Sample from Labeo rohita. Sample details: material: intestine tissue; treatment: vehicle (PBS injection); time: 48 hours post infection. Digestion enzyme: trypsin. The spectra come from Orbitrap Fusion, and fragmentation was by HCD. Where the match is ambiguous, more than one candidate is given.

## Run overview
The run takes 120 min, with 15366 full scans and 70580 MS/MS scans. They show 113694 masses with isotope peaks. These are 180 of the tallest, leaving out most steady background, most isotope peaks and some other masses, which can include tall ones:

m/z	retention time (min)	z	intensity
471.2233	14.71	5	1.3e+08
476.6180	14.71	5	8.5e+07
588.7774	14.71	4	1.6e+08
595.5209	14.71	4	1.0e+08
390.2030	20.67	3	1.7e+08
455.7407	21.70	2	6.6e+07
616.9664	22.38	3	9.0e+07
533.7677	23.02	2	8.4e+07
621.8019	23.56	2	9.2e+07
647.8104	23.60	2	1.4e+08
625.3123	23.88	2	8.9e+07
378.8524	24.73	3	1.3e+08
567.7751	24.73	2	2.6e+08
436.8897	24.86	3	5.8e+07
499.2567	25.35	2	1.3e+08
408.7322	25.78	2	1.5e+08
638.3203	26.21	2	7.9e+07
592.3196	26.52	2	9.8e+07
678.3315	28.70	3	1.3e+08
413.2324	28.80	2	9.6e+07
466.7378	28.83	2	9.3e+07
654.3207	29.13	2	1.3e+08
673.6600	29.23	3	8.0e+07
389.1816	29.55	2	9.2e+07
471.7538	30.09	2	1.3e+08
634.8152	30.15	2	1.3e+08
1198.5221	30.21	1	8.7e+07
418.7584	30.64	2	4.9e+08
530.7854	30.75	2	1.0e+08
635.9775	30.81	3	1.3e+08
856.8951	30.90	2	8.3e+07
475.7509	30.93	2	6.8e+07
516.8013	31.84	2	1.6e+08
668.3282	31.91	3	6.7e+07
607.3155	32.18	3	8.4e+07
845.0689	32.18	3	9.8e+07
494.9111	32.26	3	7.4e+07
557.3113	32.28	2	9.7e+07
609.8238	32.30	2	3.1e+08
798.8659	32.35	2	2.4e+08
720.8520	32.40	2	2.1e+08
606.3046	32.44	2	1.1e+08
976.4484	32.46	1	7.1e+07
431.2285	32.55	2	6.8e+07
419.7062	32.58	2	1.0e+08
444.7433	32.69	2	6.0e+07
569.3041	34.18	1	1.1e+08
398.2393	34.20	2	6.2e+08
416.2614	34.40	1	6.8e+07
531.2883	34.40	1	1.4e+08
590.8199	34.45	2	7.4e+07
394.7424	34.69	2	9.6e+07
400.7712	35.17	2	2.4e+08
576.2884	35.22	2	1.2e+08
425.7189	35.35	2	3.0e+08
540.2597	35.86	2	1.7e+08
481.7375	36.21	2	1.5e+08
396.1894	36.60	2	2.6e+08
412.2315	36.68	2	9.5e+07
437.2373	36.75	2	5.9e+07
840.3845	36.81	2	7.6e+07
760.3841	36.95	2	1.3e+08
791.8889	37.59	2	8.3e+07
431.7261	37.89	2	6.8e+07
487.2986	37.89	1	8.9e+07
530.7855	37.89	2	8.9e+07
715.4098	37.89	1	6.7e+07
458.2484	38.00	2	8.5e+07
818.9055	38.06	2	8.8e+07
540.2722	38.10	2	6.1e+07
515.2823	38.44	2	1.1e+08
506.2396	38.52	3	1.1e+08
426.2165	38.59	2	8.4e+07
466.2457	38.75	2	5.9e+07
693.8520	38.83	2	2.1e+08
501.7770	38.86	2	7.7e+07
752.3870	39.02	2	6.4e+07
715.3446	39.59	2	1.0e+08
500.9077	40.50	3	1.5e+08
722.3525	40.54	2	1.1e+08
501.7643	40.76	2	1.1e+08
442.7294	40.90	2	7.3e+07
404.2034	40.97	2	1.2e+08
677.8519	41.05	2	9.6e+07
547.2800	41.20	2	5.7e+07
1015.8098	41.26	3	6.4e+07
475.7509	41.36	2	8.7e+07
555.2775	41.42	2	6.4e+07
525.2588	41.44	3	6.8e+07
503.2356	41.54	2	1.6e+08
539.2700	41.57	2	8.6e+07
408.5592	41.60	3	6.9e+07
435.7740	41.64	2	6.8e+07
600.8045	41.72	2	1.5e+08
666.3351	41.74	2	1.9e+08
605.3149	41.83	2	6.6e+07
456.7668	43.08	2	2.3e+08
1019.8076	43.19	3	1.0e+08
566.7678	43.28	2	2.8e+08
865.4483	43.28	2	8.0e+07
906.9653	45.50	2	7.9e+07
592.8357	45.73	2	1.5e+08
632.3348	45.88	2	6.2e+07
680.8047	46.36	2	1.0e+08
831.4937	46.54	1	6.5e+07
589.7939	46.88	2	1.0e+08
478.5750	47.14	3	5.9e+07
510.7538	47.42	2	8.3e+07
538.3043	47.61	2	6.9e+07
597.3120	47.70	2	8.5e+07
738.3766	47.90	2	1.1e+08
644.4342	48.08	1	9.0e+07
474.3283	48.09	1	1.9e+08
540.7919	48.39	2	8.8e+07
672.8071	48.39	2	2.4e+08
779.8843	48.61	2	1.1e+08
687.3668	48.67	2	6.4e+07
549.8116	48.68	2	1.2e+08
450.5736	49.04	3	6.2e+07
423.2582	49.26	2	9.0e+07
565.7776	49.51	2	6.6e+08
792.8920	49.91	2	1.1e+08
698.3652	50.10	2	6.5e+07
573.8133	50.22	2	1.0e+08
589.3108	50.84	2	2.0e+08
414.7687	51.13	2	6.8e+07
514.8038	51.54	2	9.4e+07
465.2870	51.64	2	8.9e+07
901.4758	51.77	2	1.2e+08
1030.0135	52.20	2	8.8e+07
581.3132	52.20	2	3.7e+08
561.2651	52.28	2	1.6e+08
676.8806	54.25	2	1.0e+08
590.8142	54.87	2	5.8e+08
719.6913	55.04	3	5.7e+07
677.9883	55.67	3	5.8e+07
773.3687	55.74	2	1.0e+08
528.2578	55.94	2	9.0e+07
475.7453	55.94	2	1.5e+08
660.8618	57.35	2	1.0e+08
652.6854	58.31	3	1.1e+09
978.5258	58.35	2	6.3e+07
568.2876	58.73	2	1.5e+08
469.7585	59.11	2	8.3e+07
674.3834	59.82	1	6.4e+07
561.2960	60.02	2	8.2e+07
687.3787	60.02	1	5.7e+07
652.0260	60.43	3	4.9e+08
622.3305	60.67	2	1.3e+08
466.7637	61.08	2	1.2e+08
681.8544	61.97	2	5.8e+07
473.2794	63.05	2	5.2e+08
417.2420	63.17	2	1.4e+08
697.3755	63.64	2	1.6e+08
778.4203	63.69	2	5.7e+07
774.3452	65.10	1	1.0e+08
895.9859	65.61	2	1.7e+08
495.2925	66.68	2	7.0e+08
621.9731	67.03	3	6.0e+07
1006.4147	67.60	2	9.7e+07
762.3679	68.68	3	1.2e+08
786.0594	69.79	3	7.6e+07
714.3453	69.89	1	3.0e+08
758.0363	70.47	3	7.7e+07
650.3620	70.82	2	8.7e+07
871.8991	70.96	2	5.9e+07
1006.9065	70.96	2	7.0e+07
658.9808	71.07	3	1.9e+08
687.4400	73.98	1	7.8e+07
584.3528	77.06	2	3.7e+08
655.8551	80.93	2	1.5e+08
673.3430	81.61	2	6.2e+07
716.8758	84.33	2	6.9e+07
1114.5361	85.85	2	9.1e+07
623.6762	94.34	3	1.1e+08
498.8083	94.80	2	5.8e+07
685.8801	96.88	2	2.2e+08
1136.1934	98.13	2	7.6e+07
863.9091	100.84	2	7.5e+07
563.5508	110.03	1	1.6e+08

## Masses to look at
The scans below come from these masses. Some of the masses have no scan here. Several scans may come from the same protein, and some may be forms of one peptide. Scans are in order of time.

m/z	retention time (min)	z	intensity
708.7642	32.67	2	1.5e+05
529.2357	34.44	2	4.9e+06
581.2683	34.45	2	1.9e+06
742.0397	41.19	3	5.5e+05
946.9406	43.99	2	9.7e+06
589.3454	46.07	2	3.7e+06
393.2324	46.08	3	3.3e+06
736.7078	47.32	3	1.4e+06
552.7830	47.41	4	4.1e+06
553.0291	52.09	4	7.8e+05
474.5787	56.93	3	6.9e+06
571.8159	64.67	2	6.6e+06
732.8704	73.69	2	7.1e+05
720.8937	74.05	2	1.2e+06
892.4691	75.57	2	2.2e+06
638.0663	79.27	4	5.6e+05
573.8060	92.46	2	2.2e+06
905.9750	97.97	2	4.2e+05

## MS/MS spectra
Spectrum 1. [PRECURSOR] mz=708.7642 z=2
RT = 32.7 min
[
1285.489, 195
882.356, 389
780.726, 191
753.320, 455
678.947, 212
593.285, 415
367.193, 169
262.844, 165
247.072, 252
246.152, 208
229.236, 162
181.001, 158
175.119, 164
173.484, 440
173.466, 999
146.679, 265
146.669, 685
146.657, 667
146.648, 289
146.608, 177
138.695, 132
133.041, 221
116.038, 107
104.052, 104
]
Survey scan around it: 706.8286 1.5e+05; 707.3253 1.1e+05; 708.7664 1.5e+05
Candidate sequences:
1. MDC(cam)QEC(cam)PEGYK (99%)
From: Filamin-A-like isoform X2 (ROHU_022969, A0A498MUQ8)
Assignments:
- 104.052: imm(M)
- 133.041: imm(C(cam))
- 247.072: b2
- 367.193: y3
- 593.285: y5
- 753.320: y6
- 882.356: y7

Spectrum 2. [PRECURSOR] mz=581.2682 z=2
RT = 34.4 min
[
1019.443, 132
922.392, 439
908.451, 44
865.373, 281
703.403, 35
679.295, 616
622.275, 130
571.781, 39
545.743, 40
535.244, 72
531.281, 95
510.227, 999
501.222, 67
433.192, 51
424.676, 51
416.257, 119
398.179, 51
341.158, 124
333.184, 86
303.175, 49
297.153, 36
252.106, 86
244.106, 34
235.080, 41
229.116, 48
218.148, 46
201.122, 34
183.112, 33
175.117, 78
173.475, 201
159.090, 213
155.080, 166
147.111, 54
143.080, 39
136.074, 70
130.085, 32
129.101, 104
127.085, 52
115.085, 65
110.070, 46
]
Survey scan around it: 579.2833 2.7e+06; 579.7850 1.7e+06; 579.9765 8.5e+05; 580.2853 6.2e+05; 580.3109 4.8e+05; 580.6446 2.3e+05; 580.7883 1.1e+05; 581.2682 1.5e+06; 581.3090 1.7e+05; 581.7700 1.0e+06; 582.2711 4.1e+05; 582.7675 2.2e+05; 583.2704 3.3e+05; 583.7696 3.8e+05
Candidate sequences:
1. AAPGWGSSDASR (99%)
From: Filamin-A-like isoform X2 (ROHU_022969, A0A498MUQ8)
Assignments:
- 115.085: a2
- 127.085: int. PG-CO
- 143.080: b2
- 155.080: int. PG
- 159.090: imm(W)
- 175.117: y1
- 244.106: int. GW
- 297.153: b4
- 333.184: y3
- 341.158: int. PGW
- 398.179: int. PGWG
- 424.676: y8-NH3++
- 433.192: y8++
- 501.222: y10-H2O++
- 510.227: y10++
- 535.244: y5
- 545.743: y11++
- 622.275: y6
- 679.295: y7
- 865.373: y8
- 922.392: y9
- 1019.443: y10

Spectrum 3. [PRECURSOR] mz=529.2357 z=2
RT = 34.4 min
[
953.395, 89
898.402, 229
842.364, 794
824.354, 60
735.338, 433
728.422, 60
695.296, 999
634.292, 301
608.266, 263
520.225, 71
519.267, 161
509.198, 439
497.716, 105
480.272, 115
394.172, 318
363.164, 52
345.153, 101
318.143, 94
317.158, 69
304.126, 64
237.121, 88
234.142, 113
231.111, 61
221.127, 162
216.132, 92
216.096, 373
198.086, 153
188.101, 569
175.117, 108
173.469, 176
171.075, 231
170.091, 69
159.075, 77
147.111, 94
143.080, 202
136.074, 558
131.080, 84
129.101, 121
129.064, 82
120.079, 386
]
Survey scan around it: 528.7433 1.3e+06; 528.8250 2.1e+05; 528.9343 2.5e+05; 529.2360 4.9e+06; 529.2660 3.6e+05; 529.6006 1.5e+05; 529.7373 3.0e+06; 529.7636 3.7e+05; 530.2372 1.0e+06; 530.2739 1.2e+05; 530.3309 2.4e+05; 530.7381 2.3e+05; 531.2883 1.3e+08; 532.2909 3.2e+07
Candidate sequences:
1. NTFSVDC(cam)SK (99%)
From: Filamin-A-like isoform X2 (ROHU_022969, A0A498MUQ8)
Assignments:
- 120.079: imm(F)
- 129.101: y1-H2O
- 147.111: y1
- 188.101: a2
- 198.086: b2-H2O
- 216.096: b2
- 216.132: y2-H2O
- 234.142: y2
- 345.153: b3-H2O
- 363.164: b3
- 394.172: y3
- 509.198: y4
- 520.225: prec-H2O++
- 608.266: y5
- 695.296: y6
- 824.354: y7-H2O
- 842.364: y7
Probable second peptide in the scan: GTYTDC(cam)AIR, 2+, precursor 528.74. Ions: b2 159.075, y1 175.117, y4 519.267, y5 634.292, y6 735.338, y7 898.402

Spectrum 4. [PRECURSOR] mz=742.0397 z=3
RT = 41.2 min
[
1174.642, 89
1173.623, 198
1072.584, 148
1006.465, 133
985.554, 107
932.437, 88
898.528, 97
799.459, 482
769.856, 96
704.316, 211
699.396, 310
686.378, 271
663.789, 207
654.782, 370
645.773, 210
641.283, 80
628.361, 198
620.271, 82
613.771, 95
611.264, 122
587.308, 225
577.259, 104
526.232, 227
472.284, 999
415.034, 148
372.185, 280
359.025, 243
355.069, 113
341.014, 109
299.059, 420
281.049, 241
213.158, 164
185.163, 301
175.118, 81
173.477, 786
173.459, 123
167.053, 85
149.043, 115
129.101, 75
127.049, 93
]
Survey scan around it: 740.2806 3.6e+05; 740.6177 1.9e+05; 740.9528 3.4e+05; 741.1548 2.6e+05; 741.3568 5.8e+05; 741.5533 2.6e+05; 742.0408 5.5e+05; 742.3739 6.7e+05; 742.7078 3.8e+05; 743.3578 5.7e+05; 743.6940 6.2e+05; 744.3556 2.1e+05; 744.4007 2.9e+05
Candidate sequences:
1. LVNSHSM(ox)HETSSVLVDPVTR (98%)
From: Filamin-A-like isoform X2 (ROHU_022969, A0A498MUQ8)
Assignments:
- 175.118: y1
- 185.163: a2
- 213.158: b2
- 472.284: y4
- 526.232: b9++
- 587.308: y5
- 611.264: b11-H2O++
- 620.271: b11++
- 654.782: b12-H2O++
- 663.789: b12++
- 686.378: y6
- 704.316: b13-H2O++
- 769.856: b14++
- 799.459: y7
- 898.528: y8
- 985.554: y9
- 1006.465: y18++
- 1072.584: y10
- 1173.623: y11

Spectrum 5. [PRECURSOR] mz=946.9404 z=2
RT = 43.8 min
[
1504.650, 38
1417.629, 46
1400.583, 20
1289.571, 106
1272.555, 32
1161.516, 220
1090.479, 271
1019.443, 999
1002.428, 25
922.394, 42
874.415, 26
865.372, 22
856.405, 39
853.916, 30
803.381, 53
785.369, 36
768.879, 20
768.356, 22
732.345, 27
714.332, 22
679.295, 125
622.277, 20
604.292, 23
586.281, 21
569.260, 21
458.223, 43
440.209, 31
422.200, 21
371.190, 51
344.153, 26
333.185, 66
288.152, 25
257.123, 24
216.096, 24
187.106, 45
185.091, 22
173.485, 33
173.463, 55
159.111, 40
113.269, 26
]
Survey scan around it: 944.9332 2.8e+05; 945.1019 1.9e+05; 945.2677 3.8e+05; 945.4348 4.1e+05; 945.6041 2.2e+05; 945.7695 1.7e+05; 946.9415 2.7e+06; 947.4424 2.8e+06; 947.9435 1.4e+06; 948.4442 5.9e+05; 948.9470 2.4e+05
Relative to scan 2, the neutral mass is about 731.34 Da heavier. The peaks in common include scan 2's y3, y6, y7, y8, y9 and y10. Shifted by that mass: that scan's b2 to 874.415 (b9 here).
Candidate sequences:
1. SVTTSQQAAPGWGSSDASR (99%)
From: Filamin-A-like isoform X2 (ROHU_022969, A0A498MUQ8)
Assignments:
- 159.111: a2
- 187.106: b2
- 216.096: int. SQ
- 257.123: int. QQ
- 288.152: b3
- 333.185: y3
- 344.153: int. SQQ
- 371.190: b4-H2O
- 458.223: b5-H2O
- 586.281: b6-H2O
- 604.292: b6
- 622.277: y6
- 679.295: y7
- 714.332: b7-H2O
- 732.345: b7
- 785.369: b8-H2O
- 803.381: b8
- 856.405: b9-H2O
- 865.372: y8
- 874.415: b9
- 922.394: y9
- 1002.428: y10-NH3
- 1019.443: y10
- 1090.479: y11
- 1161.516: y12
- 1272.555: y13-NH3
- 1289.571: y13
- 1417.629: y14
- 1504.650: y15

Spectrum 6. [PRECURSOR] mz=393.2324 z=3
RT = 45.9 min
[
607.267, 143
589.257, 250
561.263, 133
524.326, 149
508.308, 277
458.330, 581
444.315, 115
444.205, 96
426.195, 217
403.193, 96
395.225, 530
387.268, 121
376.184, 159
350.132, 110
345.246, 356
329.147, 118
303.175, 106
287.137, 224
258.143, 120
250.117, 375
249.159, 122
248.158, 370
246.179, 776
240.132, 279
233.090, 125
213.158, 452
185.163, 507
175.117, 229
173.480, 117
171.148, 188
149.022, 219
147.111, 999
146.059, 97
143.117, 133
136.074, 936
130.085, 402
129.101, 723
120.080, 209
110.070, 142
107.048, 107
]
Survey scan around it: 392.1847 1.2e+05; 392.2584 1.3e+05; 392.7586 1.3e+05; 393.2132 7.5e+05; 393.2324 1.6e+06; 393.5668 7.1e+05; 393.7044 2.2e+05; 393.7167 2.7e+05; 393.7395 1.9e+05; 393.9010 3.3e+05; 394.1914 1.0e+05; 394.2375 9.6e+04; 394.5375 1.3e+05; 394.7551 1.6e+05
Candidate sequences:
1. EKGEYILVVK (99%)
From: Filamin-A-like isoform X2 (ROHU_022969, A0A498MUQ8)
Assignments:
- 129.101: y1-H2O
- 130.085: y1-NH3
- 136.074: imm(Y)
- 147.111: y1
- 185.163: int. LV-CO
- 213.158: int. LV
- 240.132: b2-H2O
- 246.179: y2
- 258.143: b2
- 345.246: y3
- 350.132: int. GEY
- 426.195: b4-H2O
- 444.205: b4
- 458.330: y4
- 589.257: b5-H2O
- 607.267: b5

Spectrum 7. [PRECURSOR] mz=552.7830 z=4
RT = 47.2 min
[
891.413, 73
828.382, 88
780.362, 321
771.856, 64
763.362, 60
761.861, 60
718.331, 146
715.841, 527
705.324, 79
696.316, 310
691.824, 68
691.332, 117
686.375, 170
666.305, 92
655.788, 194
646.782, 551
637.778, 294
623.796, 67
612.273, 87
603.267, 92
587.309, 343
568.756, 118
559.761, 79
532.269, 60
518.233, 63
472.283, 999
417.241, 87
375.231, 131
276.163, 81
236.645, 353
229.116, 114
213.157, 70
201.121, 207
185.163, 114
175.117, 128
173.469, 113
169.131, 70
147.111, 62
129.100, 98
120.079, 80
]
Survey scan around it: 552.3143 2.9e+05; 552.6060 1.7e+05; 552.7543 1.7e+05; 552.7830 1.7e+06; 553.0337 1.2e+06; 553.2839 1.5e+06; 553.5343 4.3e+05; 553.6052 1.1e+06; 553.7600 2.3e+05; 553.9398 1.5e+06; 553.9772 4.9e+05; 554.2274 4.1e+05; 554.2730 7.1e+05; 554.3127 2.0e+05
Relative to scan 4, the neutral mass is about 15.99 Da lighter. Shared peaks include that scan's b2, y1, y4, y5 and y6. Shifted by that mass, divided by the ion's charge: that scan's b9++ to 518.233, b11++ to 612.273, b12++ to 655.788, b14++ to 761.861.
Candidate sequences:
1. LVNSHSMHETSSVLVDPVTR (99%)
From: Filamin-A-like isoform X2 (ROHU_022969, A0A498MUQ8)
Assignments:
- 175.117: y1
- 185.163: a2
- 201.121: int. VT
- 213.157: b2
- 236.645: y4++
- 276.163: y2
- 375.231: y3
- 472.283: y4
- 518.233: b9++
- 568.756: b10++
- 587.309: y5
- 603.267: b11-H2O++
- 612.273: b11++
- 646.782: b12-H2O++
- 655.788: b12++
- 686.375: y6
- 696.316: b13-H2O++
- 705.324: b13++
- 761.861: b14++

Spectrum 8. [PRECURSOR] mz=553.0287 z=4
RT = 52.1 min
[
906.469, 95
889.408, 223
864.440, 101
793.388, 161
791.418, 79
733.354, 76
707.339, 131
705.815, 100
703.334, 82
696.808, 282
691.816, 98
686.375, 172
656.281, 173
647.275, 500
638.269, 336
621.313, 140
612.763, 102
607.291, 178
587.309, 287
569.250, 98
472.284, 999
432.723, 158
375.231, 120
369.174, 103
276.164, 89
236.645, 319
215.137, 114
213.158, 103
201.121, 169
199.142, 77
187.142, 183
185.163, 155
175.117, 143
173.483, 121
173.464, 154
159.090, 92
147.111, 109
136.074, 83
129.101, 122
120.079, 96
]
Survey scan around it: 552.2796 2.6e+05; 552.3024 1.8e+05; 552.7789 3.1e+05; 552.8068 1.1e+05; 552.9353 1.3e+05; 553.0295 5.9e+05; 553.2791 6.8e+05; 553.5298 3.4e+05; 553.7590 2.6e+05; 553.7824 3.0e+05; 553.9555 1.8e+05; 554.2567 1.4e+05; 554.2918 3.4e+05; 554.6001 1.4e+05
Relative to scan 7, the neutral mass is about 0.98 Da heavier. Shared peaks include scan 7's b2, y1, y2, y3, y4, y4++, y5 and y6. Moved by the same mass, divided by the ion's charge: scan 7's b10++ to 569.250, b11++ to 612.763, b12++ to 656.281, b13++ to 705.815.
Candidate sequences:
1. LVN(deam)SHSMHETSSVLVDPVTR (85%)
From: Filamin-A-like isoform X2 (ROHU_022969, A0A498MUQ8)
Assignments:
- 175.117: y1
- 185.163: a2
- 201.121: int. VT
- 213.158: b2
- 236.645: y4++
- 276.164: y2
- 375.231: y3
- 472.284: y4
- 569.250: b10++
- 587.309: y5
- 612.763: b11++
- 647.275: b12-H2O++
- 656.281: b12++
- 686.375: y6
- 696.808: b13-H2O++
- 705.815: b13++

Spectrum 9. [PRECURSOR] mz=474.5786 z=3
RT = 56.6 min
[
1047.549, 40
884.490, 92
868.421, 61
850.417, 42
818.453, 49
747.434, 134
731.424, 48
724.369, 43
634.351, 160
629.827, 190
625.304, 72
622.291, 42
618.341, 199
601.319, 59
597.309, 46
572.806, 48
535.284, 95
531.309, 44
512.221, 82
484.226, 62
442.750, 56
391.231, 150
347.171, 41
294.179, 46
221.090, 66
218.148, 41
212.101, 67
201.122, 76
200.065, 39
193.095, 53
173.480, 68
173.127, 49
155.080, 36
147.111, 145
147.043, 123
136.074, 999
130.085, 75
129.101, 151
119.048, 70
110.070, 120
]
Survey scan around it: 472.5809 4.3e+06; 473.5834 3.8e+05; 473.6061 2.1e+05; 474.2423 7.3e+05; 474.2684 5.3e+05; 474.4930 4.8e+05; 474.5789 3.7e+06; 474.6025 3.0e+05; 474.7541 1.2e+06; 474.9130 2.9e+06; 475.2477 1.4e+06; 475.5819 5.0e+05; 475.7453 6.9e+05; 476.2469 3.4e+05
Candidate sequences:
1. YGGPYHIVGSPFK (99%)
From: Filamin-A-like isoform X2 (ROHU_022969, A0A498MUQ8)
Assignments:
- 110.070: imm(H)
- 129.101: y1-H2O
- 130.085: y1-NH3
- 136.074: imm(Y)
- 147.111: y1
- 155.080: int. GP
- 193.095: a2
- 212.101: int. GGP
- 221.090: b2
- 294.179: y2
- 391.231: y3
- 442.750: y8++
- 535.284: y5
- 572.806: y10++
- 601.319: y11++
- 629.827: y12++
- 634.351: y6
- 747.434: y7
- 884.490: y8
- 1047.549: y9

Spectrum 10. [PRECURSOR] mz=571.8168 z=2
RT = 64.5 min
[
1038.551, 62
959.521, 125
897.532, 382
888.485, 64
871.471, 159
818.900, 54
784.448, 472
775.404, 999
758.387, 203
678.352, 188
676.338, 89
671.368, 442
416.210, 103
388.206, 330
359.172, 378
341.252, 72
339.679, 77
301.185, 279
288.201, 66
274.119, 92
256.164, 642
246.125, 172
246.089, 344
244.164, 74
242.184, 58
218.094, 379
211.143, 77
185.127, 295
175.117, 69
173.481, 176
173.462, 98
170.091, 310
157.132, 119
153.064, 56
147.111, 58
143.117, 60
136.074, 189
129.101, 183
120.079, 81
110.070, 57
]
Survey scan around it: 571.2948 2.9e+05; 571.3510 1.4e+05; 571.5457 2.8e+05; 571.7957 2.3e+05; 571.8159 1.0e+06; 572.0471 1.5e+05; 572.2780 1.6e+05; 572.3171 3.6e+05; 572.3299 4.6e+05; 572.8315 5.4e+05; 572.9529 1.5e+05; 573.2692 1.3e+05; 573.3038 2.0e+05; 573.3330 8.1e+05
Candidate sequences:
1. NMLLVGVDGPK (99%)
From: Filamin-A-like isoform X2 (ROHU_022969, A0A498MUQ8)
Assignments:
- 129.101: y1-H2O
- 147.111: y1
- 218.094: a2
- 244.164: y2
- 246.089: b2
- 256.164: int. VGV
- 301.185: y3
- 359.172: b3
- 416.210: y4
- 671.368: y7
- 784.448: y8
- 897.532: y9

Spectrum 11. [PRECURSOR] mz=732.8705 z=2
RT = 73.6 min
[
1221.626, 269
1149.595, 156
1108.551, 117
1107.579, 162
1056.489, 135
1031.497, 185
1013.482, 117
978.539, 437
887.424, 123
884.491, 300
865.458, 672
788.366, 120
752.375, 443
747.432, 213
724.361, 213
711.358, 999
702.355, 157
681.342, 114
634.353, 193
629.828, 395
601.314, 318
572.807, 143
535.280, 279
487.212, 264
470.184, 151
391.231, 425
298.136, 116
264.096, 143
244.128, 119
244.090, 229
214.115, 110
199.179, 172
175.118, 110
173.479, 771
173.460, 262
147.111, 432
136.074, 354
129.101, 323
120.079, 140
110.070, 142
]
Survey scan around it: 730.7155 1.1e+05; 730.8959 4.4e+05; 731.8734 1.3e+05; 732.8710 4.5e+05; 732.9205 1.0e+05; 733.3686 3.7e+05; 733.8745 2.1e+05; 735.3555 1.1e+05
Compared with scan 9, the neutral mass is about 43.01 Da heavier. The peaks in common include that scan's y3, y5, y6, y7, y8, y10++, y11++ and y12++. Shifted by that mass: scan 9's b2 to 264.096.
Candidate sequences:
1. (carb)-YGGPYHIVGSPFK (80%)
From: Filamin-A-like isoform X2 (ROHU_022969, A0A498MUQ8), if the peptide is right
Assignments:
- 110.070: imm(H)
- 120.079: imm(F)
- 129.101: y1-H2O
- 136.074: imm(Y)
- 147.111: y1
- 244.128: int. VGS
- 264.096: b2
- 391.231: y3
- 535.280: y5
- 572.807: y10++
- 601.314: y11++
- 629.828: y12++
- 634.353: y6
- 747.432: y7
- 884.491: y8
- 1056.489: b10-H2O

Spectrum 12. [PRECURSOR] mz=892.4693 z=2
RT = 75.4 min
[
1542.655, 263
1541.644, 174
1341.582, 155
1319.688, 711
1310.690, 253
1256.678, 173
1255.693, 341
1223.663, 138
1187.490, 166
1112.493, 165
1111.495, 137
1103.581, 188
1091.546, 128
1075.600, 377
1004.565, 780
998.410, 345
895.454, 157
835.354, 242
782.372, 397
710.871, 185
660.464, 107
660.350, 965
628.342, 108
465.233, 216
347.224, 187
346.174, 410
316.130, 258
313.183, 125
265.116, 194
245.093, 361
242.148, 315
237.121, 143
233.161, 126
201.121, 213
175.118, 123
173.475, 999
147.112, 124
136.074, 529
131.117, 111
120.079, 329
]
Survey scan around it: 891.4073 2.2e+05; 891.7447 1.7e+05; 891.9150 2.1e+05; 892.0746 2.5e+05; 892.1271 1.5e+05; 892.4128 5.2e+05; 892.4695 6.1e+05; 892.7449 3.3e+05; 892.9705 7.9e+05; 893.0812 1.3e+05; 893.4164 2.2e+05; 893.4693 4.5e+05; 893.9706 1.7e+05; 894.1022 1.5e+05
Candidate sequences:
1. VTYTPM(ox)APGNYLISIK (90%)
From: Filamin-A-like isoform X2 (ROHU_022969, A0A498MUQ8)
Assignments:
- 136.074: imm(Y)
- 147.112: y1
- 201.121: b2
- 237.121: int. TY-CO
- 245.093: int. PM(ox)
- 265.116: int. TY
- 316.130: int. PM(ox)A
- 346.174: b3-H2O
- 347.224: y3
- 465.233: b4
- 660.350: y12++
- 710.871: y13++
- 1004.565: y9
- 1075.600: y10
- 1255.693: y12-CH4SO
- 1319.688: y12

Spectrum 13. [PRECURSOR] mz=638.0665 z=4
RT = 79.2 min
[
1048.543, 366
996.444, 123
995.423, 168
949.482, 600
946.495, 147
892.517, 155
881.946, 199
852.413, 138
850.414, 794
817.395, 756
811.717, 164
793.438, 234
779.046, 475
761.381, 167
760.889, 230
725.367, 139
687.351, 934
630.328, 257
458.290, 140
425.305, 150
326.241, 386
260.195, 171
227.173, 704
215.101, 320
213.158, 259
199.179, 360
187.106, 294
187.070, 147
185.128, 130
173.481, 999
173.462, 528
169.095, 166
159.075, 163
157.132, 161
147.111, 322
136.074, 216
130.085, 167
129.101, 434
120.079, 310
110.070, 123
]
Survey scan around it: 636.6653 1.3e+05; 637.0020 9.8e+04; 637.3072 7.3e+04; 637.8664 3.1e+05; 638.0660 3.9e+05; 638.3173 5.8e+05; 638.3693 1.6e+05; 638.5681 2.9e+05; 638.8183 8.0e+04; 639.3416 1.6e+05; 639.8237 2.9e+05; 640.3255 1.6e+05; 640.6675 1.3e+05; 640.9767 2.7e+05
Candidate sequences: no peptide assigned

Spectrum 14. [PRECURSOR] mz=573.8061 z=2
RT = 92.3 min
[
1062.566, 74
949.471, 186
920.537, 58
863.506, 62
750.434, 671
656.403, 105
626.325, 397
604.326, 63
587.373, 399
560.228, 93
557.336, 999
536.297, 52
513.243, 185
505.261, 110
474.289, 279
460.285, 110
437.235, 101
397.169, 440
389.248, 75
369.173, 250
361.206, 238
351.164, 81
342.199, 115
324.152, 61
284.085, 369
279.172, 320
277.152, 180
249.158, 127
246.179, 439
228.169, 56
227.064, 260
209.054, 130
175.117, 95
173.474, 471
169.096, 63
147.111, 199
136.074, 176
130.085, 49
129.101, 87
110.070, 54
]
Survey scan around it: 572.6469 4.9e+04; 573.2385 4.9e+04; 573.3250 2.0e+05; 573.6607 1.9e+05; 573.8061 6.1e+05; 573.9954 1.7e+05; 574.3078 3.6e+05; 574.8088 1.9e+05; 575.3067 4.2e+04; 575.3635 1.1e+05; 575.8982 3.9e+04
Candidate sequences:
1. EN(-nh3)GLYLIDVK (75%)
From: Filamin-A-like isoform X2 (ROHU_022969, A0A498MUQ8), if the peptide is right
Assignments:
- 129.101: y1-H2O
- 130.085: y1-NH3
- 136.074: imm(Y)
- 147.111: y1
- 209.054: b2-H2O
- 227.064: b2
- 228.169: y2-H2O
- 246.179: y2
- 249.158: int. LY-CO
- 277.152: int. LY
- 284.085: b3
- 342.199: int. LID
- 361.206: y3
- 369.173: a4
- 397.169: b4
- 474.289: y4
- 505.261: int. YLID
- 560.228: b5
- 587.373: y5
- 750.434: y6
- 920.537: y8

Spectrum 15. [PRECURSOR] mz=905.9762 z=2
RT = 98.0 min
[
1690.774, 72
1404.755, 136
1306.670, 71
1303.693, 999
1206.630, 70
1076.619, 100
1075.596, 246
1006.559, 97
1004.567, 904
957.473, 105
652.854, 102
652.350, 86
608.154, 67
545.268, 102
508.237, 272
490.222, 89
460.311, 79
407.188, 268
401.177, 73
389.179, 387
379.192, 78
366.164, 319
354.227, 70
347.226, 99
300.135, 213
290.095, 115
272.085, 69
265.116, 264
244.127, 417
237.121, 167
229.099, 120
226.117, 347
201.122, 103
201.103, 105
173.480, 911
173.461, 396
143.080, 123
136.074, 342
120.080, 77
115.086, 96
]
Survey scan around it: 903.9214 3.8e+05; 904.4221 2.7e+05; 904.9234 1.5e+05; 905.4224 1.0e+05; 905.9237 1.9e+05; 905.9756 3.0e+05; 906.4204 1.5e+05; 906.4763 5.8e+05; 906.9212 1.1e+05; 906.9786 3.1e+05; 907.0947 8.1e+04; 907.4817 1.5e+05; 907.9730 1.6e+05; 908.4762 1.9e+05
Relative to scan 12, the neutral mass is about 27.01 Da heavier. Recurring here: that scan's y3, y9 and y10.
Candidate sequences:
1. (carb)-VTYTPMAPGNYLISIK (85%)
From: Filamin-A-like isoform X2 (ROHU_022969, A0A498MUQ8)
Assignments:
- 115.086: a1
- 136.074: imm(Y)
- 143.080: b1
- 201.103: int. PM-CO
- 201.122: int. IS
- 226.117: b2-H2O
- 229.099: int. PM
- 237.121: int. TY-CO
- 244.127: b2
- 265.116: int. TY
- 300.135: int. PMA
- 347.226: y3
- 366.164: int. TYT
- 379.192: a3
- 389.179: b3-H2O
- 407.188: b3
- 460.311: y4
- 490.222: b4-H2O
- 508.237: b4
- 545.268: int. PGNYL
- 652.350: y12++
- 652.854: y12++ isotope
- 1004.567: y9
- 1075.596: y10
- 1206.630: y11
- 1303.693: y12
- 1404.755: y13

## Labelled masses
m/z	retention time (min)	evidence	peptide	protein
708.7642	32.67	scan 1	MDC(cam)QEC(cam)PEGYK	Filamin-A-like isoform X2 (A0A498MUQ8)
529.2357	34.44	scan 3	NTFSVDC(cam)SK	Filamin-A-like isoform X2 (A0A498MUQ8)
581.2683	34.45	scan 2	AAPGWGSSDASR	Filamin-A-like isoform X2 (A0A498MUQ8)
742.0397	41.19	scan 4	LVNSHSM(ox)HETSSVLVDPVTR	Filamin-A-like isoform X2 (A0A498MUQ8)
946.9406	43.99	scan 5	SVTTSQQAAPGWGSSDASR	Filamin-A-like isoform X2 (A0A498MUQ8)
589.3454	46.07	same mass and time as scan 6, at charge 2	EKGEYILVVK	Filamin-A-like isoform X2 (A0A498MUQ8)
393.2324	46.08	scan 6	EKGEYILVVK	Filamin-A-like isoform X2 (A0A498MUQ8)
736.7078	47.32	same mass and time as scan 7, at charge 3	LVNSHSMHETSSVLVDPVTR	Filamin-A-like isoform X2 (A0A498MUQ8)
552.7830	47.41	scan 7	LVNSHSMHETSSVLVDPVTR	Filamin-A-like isoform X2 (A0A498MUQ8)
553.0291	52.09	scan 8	LVN(deam)SHSMHETSSVLVDPVTR	Filamin-A-like isoform X2 (A0A498MUQ8)
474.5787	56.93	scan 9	YGGPYHIVGSPFK	Filamin-A-like isoform X2 (A0A498MUQ8)
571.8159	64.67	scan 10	NMLLVGVDGPK	Filamin-A-like isoform X2 (A0A498MUQ8)
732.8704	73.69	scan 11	(carb)-YGGPYHIVGSPFK (uncertain)	Filamin-A-like isoform X2 (A0A498MUQ8), if the peptide is right
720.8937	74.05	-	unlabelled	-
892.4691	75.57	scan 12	VTYTPM(ox)APGNYLISIK	Filamin-A-like isoform X2 (A0A498MUQ8)
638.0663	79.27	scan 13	unlabelled	-
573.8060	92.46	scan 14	EN(-nh3)GLYLIDVK (uncertain)	Filamin-A-like isoform X2 (A0A498MUQ8), if the peptide is right
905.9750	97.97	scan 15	(carb)-VTYTPMAPGNYLISIK	Filamin-A-like isoform X2 (A0A498MUQ8)

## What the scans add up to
- Scans 1, 2, 3, 4, 5, 6, 7, 8, 9, 10, 12 and 15: 9 peptides of Filamin-A-like isoform X2 (ROHU_022969, A0A498MUQ8). These scans cover residues 2315-2354, 2362-2400, 2417-2425, 2429-2439 and 2463-2472 of its 2487 residues. Scans 11 and 14 may belong here too.